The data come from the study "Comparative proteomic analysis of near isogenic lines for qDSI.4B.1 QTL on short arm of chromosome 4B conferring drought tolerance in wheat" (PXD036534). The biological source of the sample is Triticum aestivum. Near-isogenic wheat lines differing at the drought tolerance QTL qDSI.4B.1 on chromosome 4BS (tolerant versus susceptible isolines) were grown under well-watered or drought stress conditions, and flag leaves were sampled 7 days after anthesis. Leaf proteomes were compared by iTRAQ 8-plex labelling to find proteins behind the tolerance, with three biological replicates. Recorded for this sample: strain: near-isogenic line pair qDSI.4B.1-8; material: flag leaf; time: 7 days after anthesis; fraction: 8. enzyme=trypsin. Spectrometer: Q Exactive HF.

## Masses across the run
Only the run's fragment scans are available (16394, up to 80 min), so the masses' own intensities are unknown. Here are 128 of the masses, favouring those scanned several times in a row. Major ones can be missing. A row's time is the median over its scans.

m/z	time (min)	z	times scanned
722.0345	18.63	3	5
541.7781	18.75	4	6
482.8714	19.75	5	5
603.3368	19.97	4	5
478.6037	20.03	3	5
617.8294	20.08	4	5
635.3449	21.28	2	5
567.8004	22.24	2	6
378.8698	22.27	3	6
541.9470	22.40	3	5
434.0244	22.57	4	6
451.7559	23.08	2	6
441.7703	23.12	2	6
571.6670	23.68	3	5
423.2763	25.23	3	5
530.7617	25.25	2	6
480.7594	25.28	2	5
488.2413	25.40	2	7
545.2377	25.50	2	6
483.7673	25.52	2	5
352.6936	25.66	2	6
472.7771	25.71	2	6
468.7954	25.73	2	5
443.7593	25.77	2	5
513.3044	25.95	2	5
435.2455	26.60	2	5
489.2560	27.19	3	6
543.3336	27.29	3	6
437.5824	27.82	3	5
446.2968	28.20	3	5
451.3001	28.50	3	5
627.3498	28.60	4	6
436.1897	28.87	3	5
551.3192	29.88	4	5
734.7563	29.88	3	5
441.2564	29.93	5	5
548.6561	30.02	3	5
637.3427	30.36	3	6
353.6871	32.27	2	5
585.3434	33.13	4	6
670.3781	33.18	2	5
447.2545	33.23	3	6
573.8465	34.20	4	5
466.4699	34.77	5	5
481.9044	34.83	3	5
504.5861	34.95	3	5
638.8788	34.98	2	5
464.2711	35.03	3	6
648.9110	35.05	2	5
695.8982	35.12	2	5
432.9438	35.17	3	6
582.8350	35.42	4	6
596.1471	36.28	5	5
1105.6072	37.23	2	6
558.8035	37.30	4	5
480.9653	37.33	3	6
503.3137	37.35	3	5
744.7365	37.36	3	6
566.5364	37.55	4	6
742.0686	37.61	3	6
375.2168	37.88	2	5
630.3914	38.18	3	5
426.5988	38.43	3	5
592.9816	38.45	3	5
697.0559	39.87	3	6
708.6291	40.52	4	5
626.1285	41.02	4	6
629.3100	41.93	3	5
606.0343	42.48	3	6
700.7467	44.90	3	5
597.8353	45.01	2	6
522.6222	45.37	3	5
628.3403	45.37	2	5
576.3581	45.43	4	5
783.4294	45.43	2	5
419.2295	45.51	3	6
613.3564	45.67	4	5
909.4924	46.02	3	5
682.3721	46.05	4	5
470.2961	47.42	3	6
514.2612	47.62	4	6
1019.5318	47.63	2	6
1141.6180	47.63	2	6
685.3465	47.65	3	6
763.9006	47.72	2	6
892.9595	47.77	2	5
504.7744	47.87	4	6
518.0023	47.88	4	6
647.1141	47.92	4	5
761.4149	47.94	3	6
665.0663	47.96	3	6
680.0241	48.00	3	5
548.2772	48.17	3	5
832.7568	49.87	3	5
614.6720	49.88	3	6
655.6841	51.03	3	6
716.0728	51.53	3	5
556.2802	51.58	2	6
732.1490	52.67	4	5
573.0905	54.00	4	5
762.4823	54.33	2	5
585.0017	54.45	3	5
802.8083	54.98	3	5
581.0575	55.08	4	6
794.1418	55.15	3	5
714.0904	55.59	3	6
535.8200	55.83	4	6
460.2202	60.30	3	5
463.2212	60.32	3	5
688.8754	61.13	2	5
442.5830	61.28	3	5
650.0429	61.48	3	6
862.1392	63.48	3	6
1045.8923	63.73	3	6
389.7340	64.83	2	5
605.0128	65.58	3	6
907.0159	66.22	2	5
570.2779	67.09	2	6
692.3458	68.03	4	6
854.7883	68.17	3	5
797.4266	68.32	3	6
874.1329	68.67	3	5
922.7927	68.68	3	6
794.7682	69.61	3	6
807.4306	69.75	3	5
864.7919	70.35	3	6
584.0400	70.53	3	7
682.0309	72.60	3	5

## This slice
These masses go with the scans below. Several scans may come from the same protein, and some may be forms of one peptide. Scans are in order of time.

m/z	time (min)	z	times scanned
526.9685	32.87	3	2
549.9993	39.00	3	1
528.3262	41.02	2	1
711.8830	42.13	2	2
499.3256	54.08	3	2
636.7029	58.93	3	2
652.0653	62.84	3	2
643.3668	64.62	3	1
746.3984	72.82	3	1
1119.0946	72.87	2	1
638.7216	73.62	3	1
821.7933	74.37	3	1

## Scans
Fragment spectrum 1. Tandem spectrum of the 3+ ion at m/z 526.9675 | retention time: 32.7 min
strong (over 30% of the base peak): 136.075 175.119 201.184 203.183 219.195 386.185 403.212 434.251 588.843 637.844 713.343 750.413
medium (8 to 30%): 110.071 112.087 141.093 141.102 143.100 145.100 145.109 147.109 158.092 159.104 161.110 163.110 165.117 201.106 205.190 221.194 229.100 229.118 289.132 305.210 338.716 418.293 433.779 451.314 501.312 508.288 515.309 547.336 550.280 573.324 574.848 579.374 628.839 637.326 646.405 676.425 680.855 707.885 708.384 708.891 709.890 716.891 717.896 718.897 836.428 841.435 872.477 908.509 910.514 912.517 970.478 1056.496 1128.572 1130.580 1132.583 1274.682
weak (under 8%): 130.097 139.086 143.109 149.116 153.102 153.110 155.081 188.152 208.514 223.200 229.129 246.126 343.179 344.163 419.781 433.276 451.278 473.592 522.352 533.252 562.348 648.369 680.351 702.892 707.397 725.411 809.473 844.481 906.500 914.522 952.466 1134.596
What each peak is: 175.119 [y1] | 403.212 [y3] | 550.280 [y4] | 713.343 [y5] | 573.324 [y6++] | 434.251 [b1] | 433.779 [b2++] | 515.309 [b3++] | 588.843 [b4++] | 702.892 [b6++] | 158.092 [y1-NH3] | 289.132 [y2-NH3] | 386.185 [y3-NH3] | 533.252 [y4-NH3] | 112.087 [R-NH3 immonium] | 136.075 [Y immonium] | 305.210 [cleaved tag]
Candidates:
1) [+304.2054]-EK[+304.2054]YFPMR: almost certain

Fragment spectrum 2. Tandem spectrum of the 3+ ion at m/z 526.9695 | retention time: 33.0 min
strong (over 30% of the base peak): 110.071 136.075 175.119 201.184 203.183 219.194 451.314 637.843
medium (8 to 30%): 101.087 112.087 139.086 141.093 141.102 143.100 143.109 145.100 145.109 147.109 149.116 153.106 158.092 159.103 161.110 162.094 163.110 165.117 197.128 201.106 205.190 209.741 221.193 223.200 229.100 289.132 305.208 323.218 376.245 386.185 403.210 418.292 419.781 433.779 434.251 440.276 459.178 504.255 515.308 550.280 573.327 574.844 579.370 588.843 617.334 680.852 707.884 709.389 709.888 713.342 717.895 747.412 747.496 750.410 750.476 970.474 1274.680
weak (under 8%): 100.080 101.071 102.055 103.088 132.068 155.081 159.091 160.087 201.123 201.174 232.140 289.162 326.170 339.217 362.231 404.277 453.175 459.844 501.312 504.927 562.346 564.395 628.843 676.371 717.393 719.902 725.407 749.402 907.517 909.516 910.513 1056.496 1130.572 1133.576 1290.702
Same precursor as scan 1 and at about the same time. Shared peaks include scan 1's b2++, b3++, b4++, y1, y3, y4, y5 and y6++.
What each peak is: 175.119 [y1] | 403.210 [y3] | 550.280 [y4] | 713.342 [y5] | 573.327 [y6++] | 434.251 [b1] | 433.779 [b2++] | 515.308 [b3++] | 588.843 [b4++] | 158.092 [y1-NH3] | 289.132 [y2-NH3] | 386.185 [y3-NH3] | 102.055 [E immonium] | 112.087 [R-NH3 immonium] | 136.075 [Y immonium]
Candidates:
1) [+304.2054]-EK[+304.2054]YFPMR: almost certain

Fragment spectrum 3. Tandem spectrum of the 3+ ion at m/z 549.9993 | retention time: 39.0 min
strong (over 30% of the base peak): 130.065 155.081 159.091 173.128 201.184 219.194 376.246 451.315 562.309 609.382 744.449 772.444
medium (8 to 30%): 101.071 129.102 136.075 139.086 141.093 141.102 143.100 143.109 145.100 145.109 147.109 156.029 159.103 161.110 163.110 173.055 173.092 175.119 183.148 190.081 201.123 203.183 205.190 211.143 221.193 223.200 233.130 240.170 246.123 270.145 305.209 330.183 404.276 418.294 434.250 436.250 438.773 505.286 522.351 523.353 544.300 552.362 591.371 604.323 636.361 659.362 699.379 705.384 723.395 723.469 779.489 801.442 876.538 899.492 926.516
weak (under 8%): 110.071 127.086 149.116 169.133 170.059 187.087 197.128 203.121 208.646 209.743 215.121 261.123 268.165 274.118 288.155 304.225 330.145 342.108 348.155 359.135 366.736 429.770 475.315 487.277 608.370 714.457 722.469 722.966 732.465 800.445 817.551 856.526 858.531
What each peak is: 451.315 [y1] | 552.362 [y2] | 609.382 [y3] | 722.469 [y4] | 779.489 [y5] | 876.538 [y6] | 438.773 [y6++] | 434.250 [b1] | 505.286 [b2] | 562.309 [b3] | 659.362 [b4] | 772.444 [b5] | 926.516 [b7] | 591.371 [y3-H2O] | 858.531 [y6-H2O] | 429.770 [y6-H2O++] | 487.277 [b2-H2O] | 544.300 [b3-H2O] | 744.449 [a5] | 268.165 [internal GPL] | 305.209 [cleaved tag]
Candidates:
1) [+304.2054]-EAGPLPGLGTK[+304.2054]: about even
2) [+304.2054]-EAGPLPGIGTK[+304.2054]: about even
These differ only by I and L, which have the same mass.

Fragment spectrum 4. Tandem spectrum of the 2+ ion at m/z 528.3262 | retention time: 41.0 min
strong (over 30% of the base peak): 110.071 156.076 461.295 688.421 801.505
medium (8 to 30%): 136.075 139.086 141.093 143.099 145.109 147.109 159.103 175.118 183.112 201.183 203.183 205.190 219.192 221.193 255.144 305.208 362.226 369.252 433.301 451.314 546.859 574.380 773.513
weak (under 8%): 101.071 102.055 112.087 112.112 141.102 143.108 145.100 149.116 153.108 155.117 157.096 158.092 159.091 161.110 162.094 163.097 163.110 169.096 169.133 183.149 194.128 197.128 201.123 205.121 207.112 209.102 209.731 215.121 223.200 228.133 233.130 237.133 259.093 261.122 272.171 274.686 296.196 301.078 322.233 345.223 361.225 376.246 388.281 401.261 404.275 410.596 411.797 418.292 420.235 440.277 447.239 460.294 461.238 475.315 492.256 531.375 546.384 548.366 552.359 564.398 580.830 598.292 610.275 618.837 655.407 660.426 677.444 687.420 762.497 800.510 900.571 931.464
What each peak is: none made
Candidates: none found

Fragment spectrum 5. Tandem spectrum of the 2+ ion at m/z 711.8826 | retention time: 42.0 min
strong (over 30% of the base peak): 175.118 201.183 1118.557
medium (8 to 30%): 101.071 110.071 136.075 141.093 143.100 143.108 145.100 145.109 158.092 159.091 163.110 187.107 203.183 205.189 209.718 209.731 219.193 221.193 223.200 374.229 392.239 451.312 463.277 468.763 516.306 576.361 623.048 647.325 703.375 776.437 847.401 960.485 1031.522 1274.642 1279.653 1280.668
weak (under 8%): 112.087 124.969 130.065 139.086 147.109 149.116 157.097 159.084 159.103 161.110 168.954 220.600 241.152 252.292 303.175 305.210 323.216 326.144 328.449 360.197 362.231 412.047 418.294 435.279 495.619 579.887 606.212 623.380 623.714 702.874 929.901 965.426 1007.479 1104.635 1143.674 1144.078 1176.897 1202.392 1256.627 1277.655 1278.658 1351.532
What each peak is: 175.118 [y1] | 303.175 [y2] | 360.197 [y3] | 647.325 [y5] | 847.401 [y7] | 960.485 [y8] | 1031.522 [y9] | 392.239 [b1] | 463.277 [b2] | 576.361 [b3] | 776.437 [b5] | 158.092 [y1-NH3] | 435.279 [a2] | 702.874 [precursor-H2O++] | 703.375 [precursor-NH3++] | 101.071 [Q immonium] | 112.087 [R-NH3 immonium] | 159.091 [W immonium] | 305.210 [cleaved tag]
Candidates:
1) [+304.2054]-SALAEWTGQR: almost certain

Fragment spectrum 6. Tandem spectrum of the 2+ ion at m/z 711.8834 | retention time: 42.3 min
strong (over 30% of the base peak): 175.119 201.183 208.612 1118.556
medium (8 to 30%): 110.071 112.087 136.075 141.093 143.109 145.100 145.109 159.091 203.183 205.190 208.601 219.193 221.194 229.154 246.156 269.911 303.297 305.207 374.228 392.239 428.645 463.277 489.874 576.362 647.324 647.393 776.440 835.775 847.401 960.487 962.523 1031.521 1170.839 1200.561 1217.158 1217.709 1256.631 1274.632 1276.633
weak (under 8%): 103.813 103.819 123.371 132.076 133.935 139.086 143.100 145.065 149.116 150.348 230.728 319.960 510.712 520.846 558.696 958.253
Same precursor as scan 5 and at about the same time. The peaks in common include that scan's b2, b3, b5, y1, y5, y7, y8 and y9.
What each peak is: 175.119 [y1] | 647.324 [y5] | 847.401 [y7] | 960.487 [y8] | 1031.521 [y9] | 392.239 [b1] | 463.277 [b2] | 576.362 [b3] | 647.393 [b4] | 776.440 [b5] | 962.523 [b6] | 112.087 [R-NH3 immonium] | 159.091 [W immonium]
Candidates:
1) [+304.2054]-SALAEWTGQR: almost certain

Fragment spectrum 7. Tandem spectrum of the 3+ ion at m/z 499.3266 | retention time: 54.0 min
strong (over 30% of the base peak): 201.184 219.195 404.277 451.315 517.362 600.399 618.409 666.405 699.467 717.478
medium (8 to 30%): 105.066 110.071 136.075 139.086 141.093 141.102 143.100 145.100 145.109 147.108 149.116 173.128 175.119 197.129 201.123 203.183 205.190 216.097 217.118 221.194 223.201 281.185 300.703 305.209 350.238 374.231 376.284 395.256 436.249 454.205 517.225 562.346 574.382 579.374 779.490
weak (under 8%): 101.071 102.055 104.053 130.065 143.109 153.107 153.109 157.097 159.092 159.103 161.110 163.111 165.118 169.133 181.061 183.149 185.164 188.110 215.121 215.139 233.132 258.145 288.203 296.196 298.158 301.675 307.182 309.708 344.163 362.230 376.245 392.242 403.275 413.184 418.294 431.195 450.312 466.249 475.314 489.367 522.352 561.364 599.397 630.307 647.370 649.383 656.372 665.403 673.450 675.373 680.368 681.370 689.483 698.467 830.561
What each peak is: 451.315 [y1] | 579.374 [y2] | 666.405 [y3] | 779.490 [y4] | 404.277 [b1] | 517.362 [b2] | 618.409 [b3] | 717.478 [b4] | 830.561 [b5] | 561.364 [y2-H2O] | 562.346 [y2-NH3] | 649.383 [y3-NH3] | 600.399 [b3-H2O] | 699.467 [b4-H2O] | 376.284 [a1] | 489.367 [a2] | 689.483 [a4] | 173.128 [internal TV-CO] | 197.129 [internal LT-H2O] | 201.123 [internal TV] | 215.139 [internal LT] | 216.097 [internal SQ] | 101.071 [Q immonium] | 305.209 [cleaved tag]
Candidates:
1) [+304.2054]-VLTVISQK[+304.2054]: almost certain

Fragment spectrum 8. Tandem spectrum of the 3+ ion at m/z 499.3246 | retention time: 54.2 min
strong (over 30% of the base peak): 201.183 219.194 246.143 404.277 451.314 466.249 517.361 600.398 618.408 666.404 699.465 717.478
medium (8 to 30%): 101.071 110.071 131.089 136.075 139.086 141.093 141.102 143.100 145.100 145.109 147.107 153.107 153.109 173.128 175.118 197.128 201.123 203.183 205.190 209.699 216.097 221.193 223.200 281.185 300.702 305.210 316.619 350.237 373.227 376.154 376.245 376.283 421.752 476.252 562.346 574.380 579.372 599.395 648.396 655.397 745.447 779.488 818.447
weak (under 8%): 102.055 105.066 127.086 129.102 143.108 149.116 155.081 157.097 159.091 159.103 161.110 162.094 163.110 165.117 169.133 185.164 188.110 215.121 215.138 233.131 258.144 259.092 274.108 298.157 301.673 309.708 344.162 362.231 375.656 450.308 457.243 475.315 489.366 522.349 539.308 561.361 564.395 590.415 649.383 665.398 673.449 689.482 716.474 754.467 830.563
Same precursor as scan 7 and at about the same time. The peaks in common include scan 7's b2, b3, b4, b5, y1, y2, y3 and y4.
What each peak is: 451.314 [y1] | 579.372 [y2] | 666.404 [y3] | 779.488 [y4] | 404.277 [b1] | 517.361 [b2] | 618.408 [b3] | 717.478 [b4] | 830.563 [b5] | 561.361 [y2-H2O] | 562.346 [y2-NH3] | 648.396 [y3-H2O] | 649.383 [y3-NH3] | 600.398 [b3-H2O] | 699.465 [b4-H2O] | 376.283 [a1] | 489.366 [a2] | 590.415 [a3] | 689.482 [a4] | 101.071 [Q immonium] | 305.210 [cleaved tag]
Candidates:
1) [+304.2054]-VLTVISQK[+304.2054]: almost certain

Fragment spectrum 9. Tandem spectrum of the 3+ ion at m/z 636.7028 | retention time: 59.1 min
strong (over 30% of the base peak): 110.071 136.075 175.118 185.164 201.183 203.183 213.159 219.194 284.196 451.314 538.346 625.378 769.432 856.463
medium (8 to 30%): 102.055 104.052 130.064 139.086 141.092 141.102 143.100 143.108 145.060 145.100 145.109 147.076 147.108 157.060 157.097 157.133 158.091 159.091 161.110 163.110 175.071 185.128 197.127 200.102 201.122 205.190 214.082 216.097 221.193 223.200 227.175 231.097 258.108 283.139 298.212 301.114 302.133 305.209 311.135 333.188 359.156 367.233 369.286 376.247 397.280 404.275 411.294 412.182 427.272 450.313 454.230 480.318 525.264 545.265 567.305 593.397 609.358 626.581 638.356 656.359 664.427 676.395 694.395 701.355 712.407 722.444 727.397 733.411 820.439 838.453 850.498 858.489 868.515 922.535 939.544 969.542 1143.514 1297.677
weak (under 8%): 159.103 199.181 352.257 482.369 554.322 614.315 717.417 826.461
What each peak is: 451.314 [y1] | 538.346 [y2] | 625.378 [y3] | 712.407 [y4] | 769.432 [y5] | 856.463 [y6] | 969.542 [y7] | 1297.677 [y11] | 213.159 [b2] | 284.196 [b3] | 397.280 [b4] | 868.515 [b9] | 939.544 [b10] | 694.395 [y4-H2O] | 838.453 [y6-H2O] | 593.397 [b6-H2O] | 722.444 [b7-H2O] | 850.498 [b9-H2O] | 185.164 [a2] | 369.286 [a4] | 200.102 [internal AGA] | 258.108 [internal EAG] | 298.212 [internal ALL] | 302.133 [internal TEA] | 359.156 [internal TEAG] | 102.055 [E immonium] | 305.209 [cleaved tag]
Candidates:
1) LVALLTEAGAISGSSSK[+304.2054]: almost certain

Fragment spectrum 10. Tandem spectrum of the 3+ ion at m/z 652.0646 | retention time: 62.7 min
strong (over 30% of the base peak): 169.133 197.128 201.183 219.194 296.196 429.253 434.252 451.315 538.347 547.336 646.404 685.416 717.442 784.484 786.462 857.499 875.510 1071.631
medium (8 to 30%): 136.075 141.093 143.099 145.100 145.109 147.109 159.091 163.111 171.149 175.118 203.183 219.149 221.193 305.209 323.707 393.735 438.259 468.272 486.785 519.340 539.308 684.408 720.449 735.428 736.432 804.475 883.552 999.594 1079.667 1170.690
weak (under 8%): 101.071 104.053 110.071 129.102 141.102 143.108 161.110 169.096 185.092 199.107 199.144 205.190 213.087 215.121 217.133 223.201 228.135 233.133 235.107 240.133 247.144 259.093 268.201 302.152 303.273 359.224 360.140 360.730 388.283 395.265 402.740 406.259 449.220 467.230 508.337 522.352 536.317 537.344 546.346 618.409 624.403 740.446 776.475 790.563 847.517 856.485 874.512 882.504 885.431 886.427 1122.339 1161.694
What each peak is: 451.315 [y1] | 538.347 [y2] | 685.416 [y3] | 784.484 [y4] | 883.552 [y5] | 1079.667 [y7] | 434.252 [b1] | 547.336 [b2] | 646.404 [b3] | 717.442 [b4] | 804.475 [b5] | 875.510 [b6] | 1071.631 [b8] | 1170.690 [b9] | 786.462 [b5-H2O] | 857.499 [b6-H2O] | 406.259 [a1] | 519.340 [a2] | 618.409 [a3] | 776.475 [a5] | 847.517 [a6] | 141.102 [internal AP-CO] | 169.096 [internal AP] | 169.133 [internal PV-CO] | 171.149 [internal VV-CO] | 197.128 [internal PV] | 199.144 [internal VV] | 219.149 [internal VF-CO] | 235.107 [internal FS] | 247.144 [internal VF] | 296.196 [internal PVV] | 395.265 [internal PVVV] | 305.209 [cleaved tag]
Candidates:
1) [+304.2054]-EIVASAPVVVFSK[+304.2054]: almost certain

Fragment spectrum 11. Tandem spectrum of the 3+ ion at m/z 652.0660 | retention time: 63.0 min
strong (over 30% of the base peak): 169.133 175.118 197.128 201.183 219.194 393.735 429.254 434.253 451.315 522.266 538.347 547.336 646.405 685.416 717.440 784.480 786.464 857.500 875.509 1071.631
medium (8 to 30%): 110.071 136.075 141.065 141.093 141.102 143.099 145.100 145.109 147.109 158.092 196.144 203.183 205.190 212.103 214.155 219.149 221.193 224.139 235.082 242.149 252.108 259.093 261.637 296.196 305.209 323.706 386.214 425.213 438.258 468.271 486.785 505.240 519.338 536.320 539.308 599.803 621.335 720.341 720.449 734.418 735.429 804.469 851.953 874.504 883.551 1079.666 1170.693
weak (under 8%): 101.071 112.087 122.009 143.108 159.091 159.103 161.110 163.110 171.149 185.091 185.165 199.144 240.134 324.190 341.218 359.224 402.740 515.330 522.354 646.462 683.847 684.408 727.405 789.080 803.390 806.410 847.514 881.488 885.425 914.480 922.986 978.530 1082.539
The same precursor as scan 10 and at about the same time. The peaks in common include scan 10's b8, b9, y1, y2, y3, y4, y5 and y7.
What each peak is: 451.315 [y1] | 538.347 [y2] | 685.416 [y3] | 784.480 [y4] | 883.551 [y5] | 1079.666 [y7] | 434.253 [b1] | 547.336 [b2] | 646.405 [b3] | 717.440 [b4] | 804.469 [b5] | 875.509 [b6] | 1071.631 [b8] | 1170.693 [b9] | 786.464 [b5-H2O] | 857.500 [b6-H2O] | 519.338 [a2] | 847.514 [a6] | 296.196 [internal PVV] | 305.209 [cleaved tag]
Candidates:
1) [+304.2054]-EIVASAPVVVFSK[+304.2054]: almost certain

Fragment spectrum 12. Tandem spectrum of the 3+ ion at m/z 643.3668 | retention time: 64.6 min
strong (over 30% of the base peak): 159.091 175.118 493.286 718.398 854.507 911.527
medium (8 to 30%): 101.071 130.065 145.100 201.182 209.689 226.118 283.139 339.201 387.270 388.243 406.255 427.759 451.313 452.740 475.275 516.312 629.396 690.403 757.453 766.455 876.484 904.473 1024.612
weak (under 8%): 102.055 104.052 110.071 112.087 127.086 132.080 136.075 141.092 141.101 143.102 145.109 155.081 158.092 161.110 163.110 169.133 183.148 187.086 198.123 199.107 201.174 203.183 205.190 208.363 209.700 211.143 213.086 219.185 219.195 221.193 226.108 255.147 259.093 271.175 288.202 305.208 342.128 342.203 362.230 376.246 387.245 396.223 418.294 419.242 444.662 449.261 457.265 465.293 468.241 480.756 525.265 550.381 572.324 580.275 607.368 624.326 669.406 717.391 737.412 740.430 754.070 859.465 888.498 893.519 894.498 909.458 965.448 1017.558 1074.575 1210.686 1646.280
What each peak is: 175.118 [y1] | 288.202 [y2] | 387.270 [y3] | 516.312 [y4] | 629.396 [y5] | 757.453 [y6] | 854.507 [y7] | 427.759 [y7++] | 911.527 [y8] | 1024.612 [y9] | 1210.686 [y10] | 406.255 [b1] | 493.286 [b2] | 718.398 [b4] | 904.473 [b5] | 1017.558 [b6] | 1074.575 [b7] | 158.092 [y1-NH3] | 271.175 [y2-NH3] | 740.430 [y6-NH3] | 419.242 [y7-NH3++] | 893.519 [y8-H2O] | 894.498 [y8-NH3] | 475.275 [b2-H2O] | 572.324 [b3-H2O] | 465.293 [a2] | 690.403 [a4] | 876.484 [a5] | 127.086 [internal GP-CO] | 155.081 [internal GP] | 198.123 [internal PQ-CO] | 226.118 [internal PQ] | 283.139 [internal GPQ] | 339.201 [internal PQI] | 342.203 [internal IEV] | 396.223 [internal LGPQ] | 468.241 [internal PQIE] | 101.071 [Q immonium] | 102.055 [E immonium] | 112.087 [R-NH3 immonium] | 159.091 [W immonium]
Candidates:
1) [+304.2054]-TSPQWLGPQIEVIR: almost certain

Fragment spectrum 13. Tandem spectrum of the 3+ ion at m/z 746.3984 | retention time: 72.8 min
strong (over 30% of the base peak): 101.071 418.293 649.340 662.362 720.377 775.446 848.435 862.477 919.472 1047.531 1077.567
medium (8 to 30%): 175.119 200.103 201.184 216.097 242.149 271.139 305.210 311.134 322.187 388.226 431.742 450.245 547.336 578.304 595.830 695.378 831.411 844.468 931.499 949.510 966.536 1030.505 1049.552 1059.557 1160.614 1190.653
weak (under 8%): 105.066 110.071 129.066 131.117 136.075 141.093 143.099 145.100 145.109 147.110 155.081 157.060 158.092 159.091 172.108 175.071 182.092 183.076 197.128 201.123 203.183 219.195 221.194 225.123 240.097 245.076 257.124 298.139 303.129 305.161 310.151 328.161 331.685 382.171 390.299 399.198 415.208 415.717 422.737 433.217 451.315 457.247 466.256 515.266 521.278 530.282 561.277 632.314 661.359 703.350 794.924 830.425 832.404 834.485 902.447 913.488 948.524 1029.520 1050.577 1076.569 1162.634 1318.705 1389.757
What each peak is: 175.119 [y1] | 322.187 [y2] | 450.245 [y3] | 578.304 [y4] | 649.340 [y5] | 720.377 [y6] | 848.435 [y7] | 919.472 [y8] | 1047.531 [y9] | 1160.614 [y10] | 418.293 [b1] | 547.336 [b2] | 662.362 [b3] | 775.446 [b4] | 862.477 [b5] | 949.510 [b6] | 1077.567 [b7] | 1190.653 [b8] | 1318.705 [b9] | 1389.757 [b10] | 158.092 [y1-NH3] | 305.161 [y2-NH3] | 433.217 [y3-NH3] | 561.277 [y4-NH3] | 632.314 [y5-NH3] | 703.350 [y6-NH3] | 831.411 [y7-NH3] | 902.447 [y8-NH3] | 1030.505 [y9-NH3] | 844.468 [b5-H2O] | 931.499 [b6-H2O] | 1059.557 [b7-H2O] | 390.299 [a1] | 834.485 [a5] | 157.060 [internal SS-H2O] | 172.108 [internal QA-CO] | 175.071 [internal SS] | 200.103 [internal QA] | 201.123 [internal LS] | 216.097 [internal SQ] | 242.149 [internal QL] | 245.076 [internal ED] | 257.124 [internal QQ] | 271.139 [internal AQA] | 303.129 [internal SSQ] | 328.161 [internal QAQ] | 399.198 [internal QAQA] | 101.071 [Q immonium] | 305.210 [cleaved tag]
Candidates:
1) [+304.2054]-IEDLSSQLQAQAAQQFR: almost certain

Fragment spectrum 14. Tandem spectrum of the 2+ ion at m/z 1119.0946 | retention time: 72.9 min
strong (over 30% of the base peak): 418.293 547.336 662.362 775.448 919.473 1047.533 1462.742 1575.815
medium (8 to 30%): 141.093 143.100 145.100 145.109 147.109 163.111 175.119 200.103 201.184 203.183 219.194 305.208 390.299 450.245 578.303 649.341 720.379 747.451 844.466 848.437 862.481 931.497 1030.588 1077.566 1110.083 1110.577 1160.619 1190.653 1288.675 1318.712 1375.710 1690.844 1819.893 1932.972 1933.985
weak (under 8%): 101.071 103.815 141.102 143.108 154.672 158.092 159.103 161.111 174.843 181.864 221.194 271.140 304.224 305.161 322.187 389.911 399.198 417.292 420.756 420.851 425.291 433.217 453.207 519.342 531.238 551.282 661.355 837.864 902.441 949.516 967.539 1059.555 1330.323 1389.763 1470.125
The same neutral mass as scan 13, at another charge and at about the same time. The peaks in common include scan 13's y3, y4, y5, y6, y7, y8, y9 and y10.
What each peak is: 175.119 [y1] | 322.187 [y2] | 450.245 [y3] | 578.303 [y4] | 649.341 [y5] | 720.379 [y6] | 848.437 [y7] | 919.473 [y8] | 1047.533 [y9] | 1160.619 [y10] | 1288.675 [y11] | 1375.710 [y12] | 1462.742 [y13] | 1575.815 [y14] | 1690.844 [y15] | 1819.893 [y16] | 418.293 [b1] | 547.336 [b2] | 662.362 [b3] | 775.448 [b4] | 862.481 [b5] | 949.516 [b6] | 1077.566 [b7] | 1190.653 [b8] | 1318.712 [b9] | 1389.763 [b10] | 158.092 [y1-NH3] | 305.161 [y2-NH3] | 433.217 [y3-NH3] | 902.441 [y8-NH3] | 844.466 [b5-H2O] | 931.497 [b6-H2O] | 1059.555 [b7-H2O] | 390.299 [a1] | 519.342 [a2] | 747.451 [a4] | 1110.083 [precursor-H2O++] | 1110.577 [precursor-NH3++] | 200.103 [internal QA] | 271.140 [internal AQA] | 399.198 [internal QAQA] | 101.071 [Q immonium]
Candidates:
1) [+304.2054]-IEDLSSQLQAQAAQQFR: almost certain

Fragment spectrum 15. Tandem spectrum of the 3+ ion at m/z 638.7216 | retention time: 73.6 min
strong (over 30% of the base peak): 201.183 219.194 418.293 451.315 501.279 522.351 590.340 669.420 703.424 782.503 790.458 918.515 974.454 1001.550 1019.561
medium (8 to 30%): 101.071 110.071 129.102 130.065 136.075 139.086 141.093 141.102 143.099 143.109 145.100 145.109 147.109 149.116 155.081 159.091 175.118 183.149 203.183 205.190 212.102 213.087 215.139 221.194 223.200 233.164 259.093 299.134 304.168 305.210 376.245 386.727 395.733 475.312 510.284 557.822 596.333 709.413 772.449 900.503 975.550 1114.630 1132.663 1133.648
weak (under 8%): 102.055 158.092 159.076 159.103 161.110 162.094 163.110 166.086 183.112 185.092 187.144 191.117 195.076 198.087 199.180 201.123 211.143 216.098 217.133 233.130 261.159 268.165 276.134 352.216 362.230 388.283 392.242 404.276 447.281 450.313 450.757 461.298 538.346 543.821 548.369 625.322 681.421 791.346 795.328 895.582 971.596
What each peak is: 451.315 [y1] | 522.351 [y2] | 669.420 [y3] | 782.503 [y4] | 895.582 [y5] | 418.293 [b1] | 475.312 [b2] | 590.340 [b3] | 703.424 [b4] | 790.458 [b5] | 918.515 [b6] | 1019.561 [b7] | 772.449 [b5-H2O] | 900.503 [b6-H2O] | 1001.550 [b7-H2O] | 1114.630 [b8-H2O] | 183.112 [internal LS-H2O] | 187.144 [internal TL-CO] | 198.087 [internal SQ-H2O] | 201.123 [internal LS] | 215.139 [internal TL] | 216.098 [internal SQ] | 233.164 [internal IF-CO] | 261.159 [internal IF] | 101.071 [Q immonium] | 305.210 [cleaved tag]
Candidates:
1) [+304.2054]-LGDLSQTLIFAK[+304.2054]: almost certain

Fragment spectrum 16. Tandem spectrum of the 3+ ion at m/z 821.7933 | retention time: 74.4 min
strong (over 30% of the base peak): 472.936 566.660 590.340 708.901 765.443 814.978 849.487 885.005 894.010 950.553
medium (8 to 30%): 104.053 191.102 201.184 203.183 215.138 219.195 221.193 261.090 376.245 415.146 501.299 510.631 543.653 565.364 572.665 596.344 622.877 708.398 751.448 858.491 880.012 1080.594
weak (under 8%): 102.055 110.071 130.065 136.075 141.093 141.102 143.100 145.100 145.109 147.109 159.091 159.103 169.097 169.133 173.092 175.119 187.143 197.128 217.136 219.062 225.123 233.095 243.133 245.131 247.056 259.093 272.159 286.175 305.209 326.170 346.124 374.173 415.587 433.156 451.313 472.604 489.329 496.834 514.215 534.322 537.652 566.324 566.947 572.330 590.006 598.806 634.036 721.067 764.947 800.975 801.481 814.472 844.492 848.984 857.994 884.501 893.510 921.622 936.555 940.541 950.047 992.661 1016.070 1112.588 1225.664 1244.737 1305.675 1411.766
What each peak is: 191.102 [y2] | 376.245 [b1] | 489.329 [b2] | 921.622 [b3] | 992.661 [b4] | 496.834 [b4++] | 565.364 [b5++] | 1244.737 [b6] | 622.877 [b6++] | 708.901 [b8++] | 765.443 [b9++] | 814.978 [b10++] | 858.491 [b11++] | 894.010 [b12++] | 950.553 [b13++] | 1016.070 [b14++] | 1080.594 [b15++] | 173.092 [y2-H2O] | 286.175 [y3-H2O] | 849.487 [b11-H2O++] | 885.005 [b12-H2O++] | 187.143 [internal LT-CO] | 197.128 [internal LT-H2O] | 215.138 [internal LT] | 217.136 [internal IM-CO] | 225.123 [internal EL-H2O] | 233.095 [internal ME-CO] | 243.133 [internal EL] | 245.131 [internal IM] | 261.090 [internal ME] | 272.159 [internal SAI] | 374.173 [internal IME] | 102.055 [E immonium] | 104.053 [M immonium] | 110.071 [H immonium] | 305.209 [cleaved tag]
Candidates:
1) [+304.2054]-ALK[+304.2054]AHDGDIVSAIMELTA: almost certain

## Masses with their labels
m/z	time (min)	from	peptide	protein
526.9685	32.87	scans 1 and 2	[+304.2054]-EK[+304.2054]YFPMR	60S ribosomal protein L35 (A0A3B6C6A1)
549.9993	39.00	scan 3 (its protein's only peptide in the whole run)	[+304.2054]-EAGPLPGLGTK[+304.2054] (I or L uncertain)	lactoylglutathione lyase (A0A9R1HN89) (rests on one peptide)
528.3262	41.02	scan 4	unknown	-
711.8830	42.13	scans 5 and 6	[+304.2054]-SALAEWTGQR	Glutaredoxin domain-containing protein (A0A3B6C9E7)
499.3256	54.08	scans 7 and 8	[+304.2054]-VLTVISQK[+304.2054]	60S ribosomal protein L35 (A0A3B6C6A1)
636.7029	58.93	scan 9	LVALLTEAGAISGSSSK[+304.2054]	Glutaredoxin domain-containing protein (A0A3B6C9E7)
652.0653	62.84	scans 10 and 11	[+304.2054]-EIVASAPVVVFSK[+304.2054]	Glutaredoxin domain-containing protein (A0A3B6C9E7)
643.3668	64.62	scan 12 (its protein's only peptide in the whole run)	[+304.2054]-TSPQWLGPQIEVIR	PAL (rests on one peptide)
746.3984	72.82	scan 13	[+304.2054]-IEDLSSQLQAQAAQQFR	NAC-A/B domain-containing protein (A0A3B6JRI1)
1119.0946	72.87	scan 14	[+304.2054]-IEDLSSQLQAQAAQQFR	NAC-A/B domain-containing protein (A0A3B6JRI1)
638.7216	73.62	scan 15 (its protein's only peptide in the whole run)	[+304.2054]-LGDLSQTLIFAK[+304.2054]	Pyruvate kinase (A0A9R1HU34) (rests on one peptide)
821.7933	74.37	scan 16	[+304.2054]-ALK[+304.2054]AHDGDIVSAIMELTA	NAC-A/B domain-containing protein (A0A3B6JRI1)

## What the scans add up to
- Scans 1, 2, 7 and 8: 2 peptides of 60S ribosomal protein L35 (LOC123045266, A0A3B6C6A1). These scans cover residues 57-64 and 110-116 of its 122 residues.
- Scans 5, 6, 9, 10 and 11: 3 peptides of Glutaredoxin domain-containing protein (LOC123045995, A0A3B6C9E7). These scans cover residues 26-38, 74-83 and 110-126 of its 131 residues.
- Scans 13, 14 and 16: 2 peptides of NAC-A/B domain-containing protein (LOC123099009, A0A3B6JRI1). These scans cover residues 134-150 and 205-222 of its 222 residues.